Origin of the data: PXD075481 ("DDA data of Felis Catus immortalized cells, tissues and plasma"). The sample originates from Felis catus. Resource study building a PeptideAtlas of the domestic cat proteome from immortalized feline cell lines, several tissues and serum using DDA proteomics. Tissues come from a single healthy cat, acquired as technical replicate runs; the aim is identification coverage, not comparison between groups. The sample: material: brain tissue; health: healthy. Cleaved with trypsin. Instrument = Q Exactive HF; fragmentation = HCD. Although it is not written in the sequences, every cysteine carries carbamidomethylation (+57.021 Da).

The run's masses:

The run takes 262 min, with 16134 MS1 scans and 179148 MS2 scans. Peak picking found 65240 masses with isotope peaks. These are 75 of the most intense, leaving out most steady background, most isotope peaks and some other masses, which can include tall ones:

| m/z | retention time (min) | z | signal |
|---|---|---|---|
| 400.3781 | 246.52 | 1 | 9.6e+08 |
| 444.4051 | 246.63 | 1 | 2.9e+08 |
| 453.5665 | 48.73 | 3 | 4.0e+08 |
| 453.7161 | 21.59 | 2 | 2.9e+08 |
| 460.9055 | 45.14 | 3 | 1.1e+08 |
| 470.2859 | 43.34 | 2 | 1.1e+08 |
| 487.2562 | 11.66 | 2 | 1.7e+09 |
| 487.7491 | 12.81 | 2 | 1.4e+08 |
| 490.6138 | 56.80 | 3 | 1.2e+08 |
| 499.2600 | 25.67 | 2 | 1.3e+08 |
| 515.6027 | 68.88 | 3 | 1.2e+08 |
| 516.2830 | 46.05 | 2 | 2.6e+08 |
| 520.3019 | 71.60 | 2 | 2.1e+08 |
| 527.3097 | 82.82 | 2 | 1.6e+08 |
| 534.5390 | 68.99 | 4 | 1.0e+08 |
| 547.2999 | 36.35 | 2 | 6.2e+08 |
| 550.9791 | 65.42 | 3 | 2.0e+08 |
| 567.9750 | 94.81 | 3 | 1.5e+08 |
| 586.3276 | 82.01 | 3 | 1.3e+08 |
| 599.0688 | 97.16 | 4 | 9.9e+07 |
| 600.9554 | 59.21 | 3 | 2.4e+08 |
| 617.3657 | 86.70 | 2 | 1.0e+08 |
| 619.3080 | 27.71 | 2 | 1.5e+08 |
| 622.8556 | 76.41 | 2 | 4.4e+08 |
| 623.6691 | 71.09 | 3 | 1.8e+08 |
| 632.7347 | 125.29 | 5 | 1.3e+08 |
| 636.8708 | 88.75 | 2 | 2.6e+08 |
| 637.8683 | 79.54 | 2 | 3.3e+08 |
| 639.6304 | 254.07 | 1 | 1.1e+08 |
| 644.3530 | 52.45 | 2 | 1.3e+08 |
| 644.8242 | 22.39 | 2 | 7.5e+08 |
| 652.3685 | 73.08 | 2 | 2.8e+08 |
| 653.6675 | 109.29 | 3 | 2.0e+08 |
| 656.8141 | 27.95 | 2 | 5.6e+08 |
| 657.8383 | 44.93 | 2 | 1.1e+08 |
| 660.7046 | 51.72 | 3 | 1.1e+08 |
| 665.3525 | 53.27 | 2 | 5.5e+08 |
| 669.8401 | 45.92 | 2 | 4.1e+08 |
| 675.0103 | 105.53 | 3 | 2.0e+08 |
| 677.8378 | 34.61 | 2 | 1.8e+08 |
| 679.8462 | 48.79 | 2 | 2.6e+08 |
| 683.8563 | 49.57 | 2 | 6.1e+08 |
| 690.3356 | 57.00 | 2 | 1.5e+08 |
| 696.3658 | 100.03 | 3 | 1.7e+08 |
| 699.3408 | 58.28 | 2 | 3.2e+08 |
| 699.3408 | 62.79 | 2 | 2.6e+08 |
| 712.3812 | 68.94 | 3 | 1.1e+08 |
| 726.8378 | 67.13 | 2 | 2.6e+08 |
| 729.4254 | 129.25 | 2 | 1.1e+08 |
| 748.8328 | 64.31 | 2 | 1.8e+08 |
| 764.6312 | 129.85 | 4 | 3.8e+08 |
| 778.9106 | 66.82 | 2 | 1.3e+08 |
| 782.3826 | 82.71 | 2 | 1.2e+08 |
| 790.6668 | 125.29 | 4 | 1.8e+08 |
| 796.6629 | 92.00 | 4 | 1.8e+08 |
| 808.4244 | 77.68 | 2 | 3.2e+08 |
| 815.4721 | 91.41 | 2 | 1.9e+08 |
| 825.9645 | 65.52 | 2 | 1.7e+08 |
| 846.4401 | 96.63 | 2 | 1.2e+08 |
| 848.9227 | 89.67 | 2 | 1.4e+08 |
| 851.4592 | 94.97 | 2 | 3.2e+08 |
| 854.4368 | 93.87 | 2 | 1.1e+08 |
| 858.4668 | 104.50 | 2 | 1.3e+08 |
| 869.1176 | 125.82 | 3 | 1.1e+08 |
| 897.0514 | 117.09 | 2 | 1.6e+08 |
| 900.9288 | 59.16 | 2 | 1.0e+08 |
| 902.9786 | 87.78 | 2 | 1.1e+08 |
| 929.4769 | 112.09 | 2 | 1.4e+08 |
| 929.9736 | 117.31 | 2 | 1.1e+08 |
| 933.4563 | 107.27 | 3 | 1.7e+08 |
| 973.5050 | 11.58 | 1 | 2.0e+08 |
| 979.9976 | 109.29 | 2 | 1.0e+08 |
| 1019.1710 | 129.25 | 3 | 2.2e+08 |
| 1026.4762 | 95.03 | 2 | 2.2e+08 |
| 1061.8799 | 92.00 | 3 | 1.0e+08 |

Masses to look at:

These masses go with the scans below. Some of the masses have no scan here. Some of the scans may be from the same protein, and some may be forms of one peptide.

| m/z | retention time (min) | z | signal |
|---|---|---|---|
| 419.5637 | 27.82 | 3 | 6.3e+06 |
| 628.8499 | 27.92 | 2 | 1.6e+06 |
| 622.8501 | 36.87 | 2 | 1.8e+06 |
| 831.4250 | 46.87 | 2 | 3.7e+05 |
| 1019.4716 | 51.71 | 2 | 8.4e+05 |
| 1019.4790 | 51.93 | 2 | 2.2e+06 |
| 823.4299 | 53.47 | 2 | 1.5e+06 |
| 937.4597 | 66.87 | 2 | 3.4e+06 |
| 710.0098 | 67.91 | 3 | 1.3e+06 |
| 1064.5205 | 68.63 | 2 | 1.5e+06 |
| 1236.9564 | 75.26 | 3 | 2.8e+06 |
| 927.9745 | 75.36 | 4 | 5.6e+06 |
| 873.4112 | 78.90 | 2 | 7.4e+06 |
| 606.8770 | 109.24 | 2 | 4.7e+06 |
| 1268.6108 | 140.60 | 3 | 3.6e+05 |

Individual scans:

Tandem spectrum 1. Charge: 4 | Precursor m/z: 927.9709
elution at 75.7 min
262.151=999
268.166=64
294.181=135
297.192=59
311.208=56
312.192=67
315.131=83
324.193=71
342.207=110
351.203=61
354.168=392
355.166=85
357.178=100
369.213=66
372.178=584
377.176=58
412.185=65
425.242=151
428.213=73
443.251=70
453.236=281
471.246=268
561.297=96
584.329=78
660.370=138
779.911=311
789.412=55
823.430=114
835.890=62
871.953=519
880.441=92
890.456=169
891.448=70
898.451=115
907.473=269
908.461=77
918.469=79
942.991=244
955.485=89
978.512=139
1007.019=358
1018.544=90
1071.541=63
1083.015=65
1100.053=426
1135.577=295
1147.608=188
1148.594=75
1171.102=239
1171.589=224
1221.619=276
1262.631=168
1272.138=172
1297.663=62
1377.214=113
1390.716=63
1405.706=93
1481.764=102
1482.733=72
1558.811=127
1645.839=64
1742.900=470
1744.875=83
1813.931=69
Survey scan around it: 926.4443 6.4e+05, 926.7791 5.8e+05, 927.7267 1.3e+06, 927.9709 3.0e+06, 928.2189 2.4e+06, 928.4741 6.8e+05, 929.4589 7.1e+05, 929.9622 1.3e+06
Fragment ions: 262.151: y2, 377.176: y3, 561.297: y5, 660.370: y6, 789.412: y7, 890.456: y8, 1018.544: y9, 1147.608: y10, 1262.631: y11, 1390.716: y12, 1558.811: y14, 779.911: y14^2, 1645.839: y15, 823.430: y15^2, 1742.900: y16, 871.953: y16^2, 1813.931: y17, 907.473: y17^2, 942.991: y18^2, 978.512: y19^2, 1007.019: y20^2, 1071.541: y21^2, 1100.053: y22^2, 1135.577: y23^2, 1171.102: y24^2, 1221.619: y25^2, 1272.138: y26^2, 1377.214: y28^2, 918.469: y28^3, 1405.706: y29^2, 372.178: b3, 471.246: b4, 584.329: b5, 898.451: b8, 955.485: b9, 354.168: b3-18, 453.236: b4-18, 880.441: b8-18, 1148.594: b11-17, 443.251: a4, 268.166: int GPL, 294.181: int PLT-18, 297.192: int PAK, 312.192: int PLT, 315.131: int ENA, 324.193: int IEV-18, 342.207: int IEV, 357.178: int LEN, 369.213: int GPLT, 428.213: int LENA
Call: EIEVLENAGPLTTAAGEGAAAPSPAKDEKTEVALDSR with an M+1 precursor (prob. 99%)

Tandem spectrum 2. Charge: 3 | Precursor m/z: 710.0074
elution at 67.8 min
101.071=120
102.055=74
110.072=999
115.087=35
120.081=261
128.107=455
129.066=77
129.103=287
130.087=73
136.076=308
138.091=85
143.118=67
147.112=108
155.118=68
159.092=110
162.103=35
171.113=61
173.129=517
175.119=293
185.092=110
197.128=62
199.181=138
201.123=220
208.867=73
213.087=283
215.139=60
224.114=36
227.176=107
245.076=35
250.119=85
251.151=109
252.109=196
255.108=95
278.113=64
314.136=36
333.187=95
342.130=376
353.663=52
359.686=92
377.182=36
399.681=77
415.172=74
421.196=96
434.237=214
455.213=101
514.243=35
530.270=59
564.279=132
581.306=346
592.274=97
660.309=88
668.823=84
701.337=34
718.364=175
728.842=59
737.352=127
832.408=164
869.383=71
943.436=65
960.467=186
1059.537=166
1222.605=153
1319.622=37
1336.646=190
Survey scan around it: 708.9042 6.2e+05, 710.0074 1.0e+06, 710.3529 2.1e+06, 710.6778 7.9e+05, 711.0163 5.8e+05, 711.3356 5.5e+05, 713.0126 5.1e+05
Fragment ions: 175.119: y1, 333.187: y3, 434.237: y4, 581.306: y5, 718.364: y6, 359.686: y6^2, 832.408: y7, 960.467: y8, 1059.537: y9, 530.270: y9^2, 1222.605: y10, 1336.646: y11, 668.823: y11^2, 737.352: y12^2, 201.123: b2, 564.279: y5-17, 701.337: y6-17, 943.436: y8-17, 1319.622: y11-17, 660.309: y11-17^2, 728.842: y12-17^2, 173.129: a2, 185.092: int PD-28, 213.087: int PD, 224.114: int HN-28, 245.076: int DE, 250.119: int NY-28, 251.151: int LH, 252.109: int HN, 278.113: int NY, 314.136: int TPD, 342.130: int PDE, 377.182: int NYV, 415.172: int HNY, 455.213: int PDEL, 514.243: int HNYV, 592.274: int PDELH, 101.071: immonium Q, 102.055: immonium E, 110.072: immonium H, 120.081: immonium F, 136.076: immonium Y
Call: VTPDELHNYVQNHFTSAR (prob. 99%)

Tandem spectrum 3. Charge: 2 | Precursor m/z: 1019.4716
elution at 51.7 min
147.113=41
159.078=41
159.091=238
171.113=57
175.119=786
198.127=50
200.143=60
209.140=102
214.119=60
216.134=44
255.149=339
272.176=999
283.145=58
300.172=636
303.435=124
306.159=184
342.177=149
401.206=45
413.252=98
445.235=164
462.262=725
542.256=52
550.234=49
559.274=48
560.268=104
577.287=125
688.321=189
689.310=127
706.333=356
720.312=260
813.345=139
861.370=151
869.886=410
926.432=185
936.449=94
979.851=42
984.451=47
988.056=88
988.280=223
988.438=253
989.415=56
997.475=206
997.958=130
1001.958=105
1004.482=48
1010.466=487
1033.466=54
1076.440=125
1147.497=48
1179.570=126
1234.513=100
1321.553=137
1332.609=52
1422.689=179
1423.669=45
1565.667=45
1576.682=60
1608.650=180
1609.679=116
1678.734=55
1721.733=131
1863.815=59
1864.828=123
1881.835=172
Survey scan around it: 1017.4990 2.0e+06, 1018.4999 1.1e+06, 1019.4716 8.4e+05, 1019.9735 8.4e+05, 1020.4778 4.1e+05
Fragment ions: 175.119: y1, 462.262: y3, 577.287: y4, 706.333: y5, 720.312: y13^2, 813.345: y15^2, 869.886: y16^2, 926.432: y17^2, 300.172: b2, 413.252: b3, 1332.609: b13, 1576.682: b15, 1863.815: b17, 445.235: y3-17, 559.274: y4-18, 560.268: y4-17, 688.321: y5-18, 689.310: y5-17, 988.438: y8-18, 989.415: y8-17, 1076.440: y9-17, 1234.513: y11-17, 1321.553: y12-17, 1608.650: y15-17, 1721.733: y16-17, 861.370: y16-17^2, 272.176: a2, 1010.466: prec-18^2, 159.078: int SA, 171.113: int LG, 401.206: int LGET, 159.091: immonium W, 1864.828: b17 M+1
Call: WLLGETSSASQGDEDMRR (prob. 90%)

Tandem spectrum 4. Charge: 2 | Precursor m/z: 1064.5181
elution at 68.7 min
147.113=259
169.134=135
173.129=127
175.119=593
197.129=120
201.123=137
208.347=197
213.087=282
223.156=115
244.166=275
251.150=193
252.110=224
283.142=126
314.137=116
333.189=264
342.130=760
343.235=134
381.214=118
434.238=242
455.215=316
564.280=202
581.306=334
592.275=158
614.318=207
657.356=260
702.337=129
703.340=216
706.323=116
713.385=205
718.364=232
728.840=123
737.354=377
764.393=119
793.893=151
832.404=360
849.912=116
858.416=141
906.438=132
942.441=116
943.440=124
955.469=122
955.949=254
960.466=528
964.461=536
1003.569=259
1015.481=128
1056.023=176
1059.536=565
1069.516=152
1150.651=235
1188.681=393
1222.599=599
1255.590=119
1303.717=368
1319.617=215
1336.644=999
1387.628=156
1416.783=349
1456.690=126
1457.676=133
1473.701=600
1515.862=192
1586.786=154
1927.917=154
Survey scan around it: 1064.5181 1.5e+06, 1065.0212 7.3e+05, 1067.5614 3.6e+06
Same neutral mass as scan 2, at another charge. The peaks in common include that scan's y5, y6, y7, y8, y9, y10, y11 and y12^2.
Fragment ions: 175.119: y1, 333.189: y3, 434.238: y4, 581.306: y5, 718.364: y6, 832.404: y7, 960.466: y8, 1059.536: y9, 1222.599: y10, 1336.644: y11, 1473.701: y12, 737.354: y12^2, 1586.786: y13, 793.893: y13^2, 858.416: y14^2, 1927.917: y16, 964.461: y16^2, 201.123: b2, 906.438: b8, 564.280: y5-17, 943.440: y8-17, 1319.617: y11-17, 728.840: y12-17^2, 849.912: y14-17^2, 955.949: y16-17^2, 173.129: a2, 213.087: int PD, 223.156: int LH-28, 251.150: int LH, 252.110: int HN, 314.137: int TPD, 342.130: int PDE, 455.215: int PDEL, 592.275: int PDELH
Call: VTPDELHNYVQNHFTSAR (prob. 99%)

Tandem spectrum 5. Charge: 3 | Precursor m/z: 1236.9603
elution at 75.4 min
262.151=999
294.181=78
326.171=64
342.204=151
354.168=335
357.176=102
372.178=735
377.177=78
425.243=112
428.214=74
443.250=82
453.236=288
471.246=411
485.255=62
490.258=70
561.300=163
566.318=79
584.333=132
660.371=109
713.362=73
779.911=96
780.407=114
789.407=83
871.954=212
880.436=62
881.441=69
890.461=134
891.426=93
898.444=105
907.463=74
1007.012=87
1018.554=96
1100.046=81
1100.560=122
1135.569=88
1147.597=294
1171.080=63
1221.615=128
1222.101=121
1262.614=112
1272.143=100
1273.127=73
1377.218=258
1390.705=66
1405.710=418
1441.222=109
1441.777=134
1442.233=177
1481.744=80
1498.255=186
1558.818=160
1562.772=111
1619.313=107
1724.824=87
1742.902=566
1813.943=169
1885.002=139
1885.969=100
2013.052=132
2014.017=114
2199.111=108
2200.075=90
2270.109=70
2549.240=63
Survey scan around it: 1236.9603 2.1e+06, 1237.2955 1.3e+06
Fragment ions: 262.151: y2, 377.177: y3, 490.258: y4, 561.300: y5, 660.371: y6, 789.407: y7, 890.461: y8, 1018.554: y9, 1147.597: y10, 1262.614: y11, 1390.705: y12, 1558.818: y14, 779.911: y14^2, 1742.902: y16, 871.954: y16^2, 1813.943: y17, 907.463: y17^2, 1885.002: y18, 2013.052: y20, 1007.012: y20^2, 2199.111: y22, 1100.046: y22^2, 2270.109: y23, 1135.569: y23^2, 1171.080: y24^2, 1221.615: y25^2, 1272.143: y26^2, 1377.218: y28^2, 1405.710: y29^2, 1441.222: y30^2, 1498.255: y31^2, 1562.772: y32^2, 1619.313: y33^2, 372.178: b3, 471.246: b4, 584.333: b5, 713.362: b6, 898.444: b8, 1724.824: y35-17^2, 354.168: b3-18, 453.236: b4-18, 566.318: b5-18, 880.436: b8-18, 881.441: b8-17, 443.250: a4, 342.204: int IEV, 357.176: int LEN, 428.214: int LENA, 780.407: y14^2 M+1
Call: EIEVLENAGPLTTAAGEGAAAPSPAKDEKTEVALDSR with an M+1 precursor (prob. 99%)

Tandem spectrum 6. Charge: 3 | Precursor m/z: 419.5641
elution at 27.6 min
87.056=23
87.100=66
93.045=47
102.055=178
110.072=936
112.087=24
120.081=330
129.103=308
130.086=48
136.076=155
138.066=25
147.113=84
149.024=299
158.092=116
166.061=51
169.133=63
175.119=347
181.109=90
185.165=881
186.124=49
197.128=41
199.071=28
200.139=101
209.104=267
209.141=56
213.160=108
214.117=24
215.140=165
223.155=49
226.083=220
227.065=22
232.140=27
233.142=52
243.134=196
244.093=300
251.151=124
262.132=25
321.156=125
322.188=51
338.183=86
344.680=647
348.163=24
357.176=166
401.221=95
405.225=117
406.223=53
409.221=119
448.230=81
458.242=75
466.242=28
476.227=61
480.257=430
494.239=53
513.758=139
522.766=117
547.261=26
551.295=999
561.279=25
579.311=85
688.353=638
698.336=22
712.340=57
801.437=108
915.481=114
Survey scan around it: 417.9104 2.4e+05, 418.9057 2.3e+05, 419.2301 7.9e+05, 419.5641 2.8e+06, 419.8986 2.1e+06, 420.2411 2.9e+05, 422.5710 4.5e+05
Fragment ions: 175.119: y1, 338.183: y2, 409.221: y3, 480.257: y4, 551.295: y5, 688.353: y6, 344.680: y6^2, 801.437: y7, 401.221: y7^2, 915.481: y8, 458.242: y8^2, 522.766: y9^2, 579.311: y10^2, 213.160: b2, 158.092: y1-17, 321.156: y2-17, 513.758: y9-18^2, 185.165: a2, 181.109: int HA-28, 209.104: int HA, 214.117: int AAA, 215.140: int IE-28, 223.155: int LH-28, 226.083: int EN-18, 243.134: int IE, 244.093: int EN, 251.151: int LH, 322.188: int LHA, 357.176: int IEN, 494.239: int ENLH, 87.056: immonium N, 102.055: immonium E, 110.072: immonium H, 112.087: immonium R-17, 136.076: immonium Y
Call: VIENLHAAAYR (prob. 99%)

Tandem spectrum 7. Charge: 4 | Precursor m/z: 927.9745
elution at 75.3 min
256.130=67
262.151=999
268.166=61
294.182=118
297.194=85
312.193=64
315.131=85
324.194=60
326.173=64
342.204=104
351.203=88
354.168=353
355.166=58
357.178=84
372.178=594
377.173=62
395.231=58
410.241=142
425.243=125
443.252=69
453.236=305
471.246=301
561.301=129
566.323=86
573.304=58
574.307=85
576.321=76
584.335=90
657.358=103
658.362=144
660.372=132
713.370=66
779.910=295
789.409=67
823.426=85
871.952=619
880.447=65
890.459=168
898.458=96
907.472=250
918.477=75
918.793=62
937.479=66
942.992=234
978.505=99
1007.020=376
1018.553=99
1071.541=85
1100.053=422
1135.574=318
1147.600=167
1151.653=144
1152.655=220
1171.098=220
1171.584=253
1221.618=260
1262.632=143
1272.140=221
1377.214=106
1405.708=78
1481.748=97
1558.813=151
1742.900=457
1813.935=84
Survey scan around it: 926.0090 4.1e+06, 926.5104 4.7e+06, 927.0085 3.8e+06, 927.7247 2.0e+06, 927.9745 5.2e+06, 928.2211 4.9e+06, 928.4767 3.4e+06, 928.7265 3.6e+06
Fragment ions: 262.151: y2, 377.173: y3, 561.301: y5, 660.372: y6, 789.409: y7, 890.459: y8, 1018.553: y9, 1147.600: y10, 574.307: y10^2, 1262.632: y11, 1558.813: y14, 779.910: y14^2, 823.426: y15^2, 1742.900: y16, 871.952: y16^2, 1813.935: y17, 907.472: y17^2, 942.992: y18^2, 978.505: y19^2, 1007.020: y20^2, 1071.541: y21^2, 1100.053: y22^2, 1135.574: y23^2, 1171.098: y24^2, 1221.618: y25^2, 1272.140: y26^2, 1377.214: y28^2, 918.477: y28^3, 1405.708: y29^2, 937.479: y29^3, 372.178: b3, 471.246: b4, 584.335: b5, 713.370: b6, 898.458: b8, 354.168: b3-18, 453.236: b4-18, 566.323: b5-18, 880.447: b8-18, 443.252: a4, 256.130: int APS, 268.166: int GPL, 294.182: int PLT-18, 297.194: int PAK, 312.193: int PLT, 315.131: int ENA, 324.194: int IEV-18, 342.204: int IEV, 357.178: int LEN
Call: EIEVLENAGPLTTAAGEGAAAPSPAKDEKTEVALDSR with an M+1 precursor (prob. 99%)

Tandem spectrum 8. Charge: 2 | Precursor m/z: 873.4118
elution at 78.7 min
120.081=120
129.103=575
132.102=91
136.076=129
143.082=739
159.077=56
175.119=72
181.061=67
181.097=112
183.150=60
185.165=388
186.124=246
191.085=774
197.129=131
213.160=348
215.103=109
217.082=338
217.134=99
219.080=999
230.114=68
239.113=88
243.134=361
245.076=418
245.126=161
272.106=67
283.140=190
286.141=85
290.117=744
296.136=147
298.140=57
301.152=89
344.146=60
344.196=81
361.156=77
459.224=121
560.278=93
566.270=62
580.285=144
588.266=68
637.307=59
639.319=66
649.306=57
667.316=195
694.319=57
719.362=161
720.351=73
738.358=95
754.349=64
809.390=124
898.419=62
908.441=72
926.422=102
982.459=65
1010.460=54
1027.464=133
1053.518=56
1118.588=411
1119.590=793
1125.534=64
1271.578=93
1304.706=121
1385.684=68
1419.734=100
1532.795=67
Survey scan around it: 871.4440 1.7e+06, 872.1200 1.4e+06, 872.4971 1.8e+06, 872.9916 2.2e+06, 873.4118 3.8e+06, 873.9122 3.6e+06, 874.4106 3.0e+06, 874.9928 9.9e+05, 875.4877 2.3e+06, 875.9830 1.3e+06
Fragment ions: 132.102: y1, 719.362: y6, 219.080: b2, 290.117: b3, 361.156: b4, 926.422: b10, 1027.464: b11, 1271.578: b13, 243.134: y2-18, 720.351: y14-17^2, 272.106: b3-18, 191.085: a2, 898.419: a10, 230.114: int AAS, 296.136: int GHT, 344.146: int VDE, 344.196: int PFV, 459.224: int PFVD, 588.266: int PFVDE, 120.081: immonium F
Call: SMAASGNLGHTPFVDEL (prob. 90%)

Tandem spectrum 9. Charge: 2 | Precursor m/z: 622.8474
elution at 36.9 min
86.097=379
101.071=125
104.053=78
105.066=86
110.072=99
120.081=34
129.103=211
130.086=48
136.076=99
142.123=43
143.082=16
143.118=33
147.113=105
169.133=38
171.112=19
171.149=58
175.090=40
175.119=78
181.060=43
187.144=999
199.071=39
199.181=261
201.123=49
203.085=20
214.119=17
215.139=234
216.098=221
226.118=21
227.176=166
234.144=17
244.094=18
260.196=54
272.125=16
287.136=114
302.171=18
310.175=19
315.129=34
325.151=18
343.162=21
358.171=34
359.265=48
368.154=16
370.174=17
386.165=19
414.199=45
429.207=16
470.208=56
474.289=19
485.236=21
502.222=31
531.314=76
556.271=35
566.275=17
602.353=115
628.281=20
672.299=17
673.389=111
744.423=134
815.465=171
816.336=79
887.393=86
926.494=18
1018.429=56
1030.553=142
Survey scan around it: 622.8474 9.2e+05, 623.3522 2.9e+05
Fragment ions: 147.113: y1, 260.196: y2, 359.265: y3, 474.289: y4, 531.314: y5, 602.353: y6, 673.389: y7, 744.423: y8, 815.465: y9, 1030.553: y11, 215.139: b2, 302.171: b3, 129.103: y1-18, 130.086: y1-17, 926.494: y10-17, 187.144: a2, 143.082: int AA, 201.123: int IS, 214.119: int AAA, 216.098: int SQ, 244.094: int AGD, 272.125: int GDV, 287.136: int SQA, 315.129: int AAGD, 343.162: int AGDV, 358.171: int SQAA, 86.097: immonium L/I, 101.071: immonium Q
Call: TISQAAAAGDVIK (prob. 99%)

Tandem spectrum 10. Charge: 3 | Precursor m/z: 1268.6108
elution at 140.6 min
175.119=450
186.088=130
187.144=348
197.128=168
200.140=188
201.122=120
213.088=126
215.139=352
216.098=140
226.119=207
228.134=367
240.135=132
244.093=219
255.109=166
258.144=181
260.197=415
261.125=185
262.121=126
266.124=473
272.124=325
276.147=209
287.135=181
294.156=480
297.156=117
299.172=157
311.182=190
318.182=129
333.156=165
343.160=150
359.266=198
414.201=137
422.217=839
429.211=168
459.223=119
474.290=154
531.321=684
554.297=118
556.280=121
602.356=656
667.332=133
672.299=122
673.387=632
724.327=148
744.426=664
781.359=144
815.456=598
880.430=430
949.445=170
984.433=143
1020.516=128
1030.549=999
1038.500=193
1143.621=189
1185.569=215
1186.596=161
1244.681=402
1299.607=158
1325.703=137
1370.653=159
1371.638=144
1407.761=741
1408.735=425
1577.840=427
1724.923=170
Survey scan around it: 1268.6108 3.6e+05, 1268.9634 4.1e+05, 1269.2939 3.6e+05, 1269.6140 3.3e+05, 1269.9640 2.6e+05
Against scan 9, the neutral mass is about 2559.13 Da heavier. The peaks in common include scan 9's y3, y4, y5, y6, y7, y8, y9 and y11.
Fragment ions: 260.197: y2, 359.266: y3, 474.290: y4, 531.321: y5, 602.356: y6, 673.387: y7, 744.426: y8, 815.456: y9, 1030.549: y11, 1143.621: y12, 1244.681: y13, 1407.761: y14, 1577.840: y16, 1724.923: y17, 294.156: b3, 422.217: b4, 781.359: b7, 880.430: b8, 1038.500: b10, 1185.569: b11, 1299.607: b12, 1370.653: b13, 276.147: b3-18, 949.445: b9-18, 186.088: int NA, 187.144: int TI-28, 197.128: int TI-18, 201.122: int IS, 215.139: int TI, 216.098: int SQ, 226.119: int QP, 240.135: int VSA-18, 244.093: int AGD, 258.144: int VSA, 262.121: int FN, 266.124: int HQ, 272.124: int GDV, 287.135: int SQA, 318.182: int GLF, 333.156: int AFN, 343.160: int AGDV, 459.223: int PFDV
Call: GVHQPFDVSAFNASYSDSGLFGIYTISQAAAAGDVIK (prob. 99%)

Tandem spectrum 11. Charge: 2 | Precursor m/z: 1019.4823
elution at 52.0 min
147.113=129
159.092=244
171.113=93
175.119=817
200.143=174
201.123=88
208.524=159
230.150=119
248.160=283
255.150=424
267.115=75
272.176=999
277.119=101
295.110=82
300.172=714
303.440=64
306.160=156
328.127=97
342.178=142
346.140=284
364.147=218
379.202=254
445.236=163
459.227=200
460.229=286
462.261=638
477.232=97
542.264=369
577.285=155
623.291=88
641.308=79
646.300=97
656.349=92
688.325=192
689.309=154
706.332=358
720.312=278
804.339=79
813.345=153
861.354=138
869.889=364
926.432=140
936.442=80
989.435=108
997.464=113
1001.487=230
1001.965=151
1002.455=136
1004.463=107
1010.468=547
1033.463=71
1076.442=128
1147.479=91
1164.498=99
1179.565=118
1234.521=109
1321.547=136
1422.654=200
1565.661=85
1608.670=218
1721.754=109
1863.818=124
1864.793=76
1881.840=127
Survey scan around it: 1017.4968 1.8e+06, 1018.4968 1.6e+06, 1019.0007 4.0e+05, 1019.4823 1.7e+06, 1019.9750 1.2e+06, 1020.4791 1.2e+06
The same precursor as scan 3 and at about the same time. Recurring here: that scan's y1, y3, y4, y5, y13^2, y15^2, y16^2 and y17^2.
Fragment ions: 175.119: y1, 462.261: y3, 577.285: y4, 706.332: y5, 1164.498: y10, 720.312: y13^2, 813.345: y15^2, 869.889: y16^2, 926.432: y17^2, 300.172: b2, 1863.818: b17, 445.236: y3-17, 688.325: y5-18, 689.309: y5-17, 804.339: y6-17, 861.354: y7-17, 1076.442: y9-17, 1147.479: y10-17, 1234.521: y11-17, 1321.547: y12-17, 1608.670: y15-17, 1721.754: y16-17, 272.176: a2, 1010.468: prec-18^2, 171.113: int LG, 159.092: immonium W
Call: WLLGETSSASQGDEDMRR (prob. 99%)

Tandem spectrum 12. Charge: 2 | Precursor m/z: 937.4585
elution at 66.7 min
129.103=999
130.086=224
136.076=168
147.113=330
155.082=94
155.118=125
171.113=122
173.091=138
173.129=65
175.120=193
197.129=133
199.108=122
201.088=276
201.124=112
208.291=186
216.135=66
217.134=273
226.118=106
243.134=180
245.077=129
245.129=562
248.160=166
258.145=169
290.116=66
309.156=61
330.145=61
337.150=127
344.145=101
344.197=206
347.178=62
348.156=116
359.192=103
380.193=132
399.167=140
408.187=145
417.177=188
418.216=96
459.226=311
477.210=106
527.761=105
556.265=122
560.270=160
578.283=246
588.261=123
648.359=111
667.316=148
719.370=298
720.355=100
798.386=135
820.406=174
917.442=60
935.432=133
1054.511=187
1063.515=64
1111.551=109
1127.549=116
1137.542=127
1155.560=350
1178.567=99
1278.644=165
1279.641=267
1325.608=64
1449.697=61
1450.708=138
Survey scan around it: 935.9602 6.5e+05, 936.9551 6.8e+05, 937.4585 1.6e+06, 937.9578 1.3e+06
Compared with scan 8, the neutral mass is about 128.09 Da heavier. The peaks in common include that scan's y6. Moved by the same mass: that scan's b2 to 347.178 (b3 here), b3 to 418.216 (b4 here), b10 to 1054.511 (b11 here), b11 to 1155.560 (b12 here).
Fragment ions: 719.370: y6, 820.406: y7, 216.135: b2, 347.178: b3, 418.216: b4, 917.442: b10, 459.226: b10^2, 1054.511: b11, 527.761: b11^2, 1155.560: b12, 578.283: b12^2, 243.134: y2-18, 720.355: y14-17^2, 199.108: b2-17, 330.145: b3-17, 1137.542: b12-18, 798.386: b16-18^2, 290.116: int SMA, 344.145: int VDE, 344.197: int PFV
Call: KSMAASGNLGHTPFVDEL (prob. 90%)

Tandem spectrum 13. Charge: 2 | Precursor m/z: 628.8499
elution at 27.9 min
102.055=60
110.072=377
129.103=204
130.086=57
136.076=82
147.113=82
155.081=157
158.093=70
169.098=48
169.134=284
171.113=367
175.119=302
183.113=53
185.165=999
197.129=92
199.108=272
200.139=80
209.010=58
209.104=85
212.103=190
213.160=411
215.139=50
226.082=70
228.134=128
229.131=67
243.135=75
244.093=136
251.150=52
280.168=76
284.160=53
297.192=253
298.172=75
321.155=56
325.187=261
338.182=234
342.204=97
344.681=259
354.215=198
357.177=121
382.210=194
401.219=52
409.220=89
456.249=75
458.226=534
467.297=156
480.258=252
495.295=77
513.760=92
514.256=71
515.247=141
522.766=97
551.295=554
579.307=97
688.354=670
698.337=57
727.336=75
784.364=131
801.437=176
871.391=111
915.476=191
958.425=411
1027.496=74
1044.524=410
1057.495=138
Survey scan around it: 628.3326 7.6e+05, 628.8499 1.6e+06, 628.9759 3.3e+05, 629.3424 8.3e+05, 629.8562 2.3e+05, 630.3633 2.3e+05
Same neutral mass as scan 6, in a different charge state and at about the same time. Shared peaks include that scan's y5, y6, y6^2, y7, y7^2, y8, y9^2 and y10^2.
Fragment ions: 175.119: y1, 338.182: y2, 409.220: y3, 480.258: y4, 551.295: y5, 688.354: y6, 344.681: y6^2, 801.437: y7, 401.219: y7^2, 915.476: y8, 1044.524: y9, 522.766: y9^2, 579.307: y10^2, 213.160: b2, 342.204: b3, 456.249: b4, 158.093: y1-17, 321.155: y2-17, 1027.496: y9-17, 513.760: y9-18^2, 514.256: y9-17^2, 185.165: a2, 200.139: int NL-28, 209.104: int HA, 215.139: int IE-28, 226.082: int EN-18, 228.134: int NL, 243.135: int IE, 244.093: int EN, 251.150: int LH, 357.177: int IEN, 102.055: immonium E, 110.072: immonium H, 136.076: immonium Y
Call: VIENLHAAAYR (prob. 99%)

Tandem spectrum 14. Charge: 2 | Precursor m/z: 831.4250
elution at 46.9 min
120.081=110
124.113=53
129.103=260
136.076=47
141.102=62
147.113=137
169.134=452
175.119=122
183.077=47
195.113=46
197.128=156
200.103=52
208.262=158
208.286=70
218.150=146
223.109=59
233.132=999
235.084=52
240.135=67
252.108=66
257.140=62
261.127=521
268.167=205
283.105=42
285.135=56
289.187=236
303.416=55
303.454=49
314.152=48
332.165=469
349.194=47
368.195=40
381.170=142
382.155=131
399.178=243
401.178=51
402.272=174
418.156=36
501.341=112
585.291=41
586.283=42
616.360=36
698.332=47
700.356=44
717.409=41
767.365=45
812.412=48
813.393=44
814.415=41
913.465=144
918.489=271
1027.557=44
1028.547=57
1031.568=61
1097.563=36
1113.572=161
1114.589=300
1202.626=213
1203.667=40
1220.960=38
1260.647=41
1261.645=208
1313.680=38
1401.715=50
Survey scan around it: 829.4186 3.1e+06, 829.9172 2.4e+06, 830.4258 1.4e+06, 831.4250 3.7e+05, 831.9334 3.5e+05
Fragment ions: 147.113: y1, 218.150: y2, 289.187: y3, 402.272: y4, 501.341: y5, 616.360: y6, 717.409: y7, 918.489: y9, 1031.568: y10, 1202.626: y12, 1401.715: y14, 261.127: b2, 332.165: b3, 129.103: y1-18, 814.415: y8-17, 1313.680: y13-17, 197.128: b2-64, 268.167: b3-64, 314.152: b3-18, 813.393: b8-18, 233.132: a2, 200.103: int AQ, 418.156: int SNTD
Call: M(+15.99)IAQGNLSNTDVLAAK (prob. 99%)

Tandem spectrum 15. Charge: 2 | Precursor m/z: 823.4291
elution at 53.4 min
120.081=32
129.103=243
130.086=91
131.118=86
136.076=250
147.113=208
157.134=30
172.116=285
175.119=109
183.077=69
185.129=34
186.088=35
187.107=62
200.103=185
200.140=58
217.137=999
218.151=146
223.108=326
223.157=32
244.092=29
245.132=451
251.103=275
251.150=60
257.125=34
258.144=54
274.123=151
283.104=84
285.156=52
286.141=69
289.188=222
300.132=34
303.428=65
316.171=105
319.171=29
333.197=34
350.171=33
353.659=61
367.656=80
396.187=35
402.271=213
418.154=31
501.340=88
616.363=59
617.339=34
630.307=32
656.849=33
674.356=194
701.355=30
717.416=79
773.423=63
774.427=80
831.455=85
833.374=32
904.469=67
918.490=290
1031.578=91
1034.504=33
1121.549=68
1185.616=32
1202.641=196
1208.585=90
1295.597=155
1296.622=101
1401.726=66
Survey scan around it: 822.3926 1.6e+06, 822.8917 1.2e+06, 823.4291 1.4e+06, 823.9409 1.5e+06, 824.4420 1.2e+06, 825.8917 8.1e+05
Relative to scan 14, the neutral mass is about 15.99 Da lighter. Shared peaks include that scan's y4, y5, y6, y7, y9, y10, y12 and y14. Shifted by that mass: that scan's b2 to 245.132, b3 to 316.171.
Fragment ions: 147.113: y1, 218.151: y2, 289.188: y3, 402.271: y4, 501.340: y5, 616.363: y6, 717.416: y7, 831.455: y8, 918.490: y9, 1031.578: y10, 1202.641: y12, 1401.726: y14, 245.132: b2, 316.171: b3, 129.103: y1-18, 130.086: y1-17, 200.140: y2-18, 1185.616: y12-17, 656.849: y13-18^2, 217.137: a2, 157.134: int IA-28, 185.129: int IA, 186.088: int QG, 200.103: int AQ, 257.125: int AQG, 285.156: int GNL, 300.132: int QGN, 418.154: int SNTD
Call: MIAQGNLSNTDVLAAK (prob. 99%)
Probable co-eluting peptide: SYVSSSEMVGGGLASGR, charge 2, m/z 822.39; its peaks: 175.119: y1, 251.103: b2, 319.171: y3, 350.171: b3, 617.339: y7, 674.356: y8, 773.423: y9, 904.469: y10

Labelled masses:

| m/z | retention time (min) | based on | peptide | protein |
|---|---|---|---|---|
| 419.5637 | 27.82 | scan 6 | VIENLHAAAYR | UQCRC2 |
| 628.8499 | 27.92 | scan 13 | VIENLHAAAYR | UQCRC2 |
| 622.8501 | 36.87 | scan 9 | TISQAAAAGDVIK | UQCRC2 |
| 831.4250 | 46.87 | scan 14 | M(+15.99)IAQGNLSNTDVLAAK | UQCRC2 |
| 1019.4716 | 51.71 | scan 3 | WLLGETSSASQGDEDMRR | PALM |
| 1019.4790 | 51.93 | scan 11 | WLLGETSSASQGDEDMRR | PALM |
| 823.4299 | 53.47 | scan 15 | MIAQGNLSNTDVLAAK | UQCRC2 |
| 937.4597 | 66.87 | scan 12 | KSMAASGNLGHTPFVDEL | UQCRC2 |
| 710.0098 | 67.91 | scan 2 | VTPDELHNYVQNHFTSAR | UQCRC2 |
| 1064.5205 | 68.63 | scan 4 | VTPDELHNYVQNHFTSAR | UQCRC2 |
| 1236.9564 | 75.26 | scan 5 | EIEVLENAGPLTTAAGEGAAAPSPAKDEKTEVALDSR with an M+1 precursor | PALM |
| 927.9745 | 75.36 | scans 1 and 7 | EIEVLENAGPLTTAAGEGAAAPSPAKDEKTEVALDSR with an M+1 precursor | PALM |
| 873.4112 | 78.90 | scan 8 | SMAASGNLGHTPFVDEL | UQCRC2 |
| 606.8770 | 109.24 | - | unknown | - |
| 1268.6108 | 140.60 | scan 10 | GVHQPFDVSAFNASYSDSGLFGIYTISQAAAAGDVIK | UQCRC2 |

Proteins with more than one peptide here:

- Scans 1, 3, 5, 7 and 11: 2 peptides of Paralemmin-1 (PALM, A0ABI8A4I3). These scans cover residues 54-71 and 93-129 of its 398 residues.
- Scans 2, 4, 6, 8, 9, 10, 12, 13, 14 and 15: 7 peptides of Ubiquinol-cytochrome c reductase core protein 2 (UQCRC2, A0ABI7YQ76). These scans cover residues 173-183, 200-217, 316-352, 360-375 and 436-453 of its 453 residues.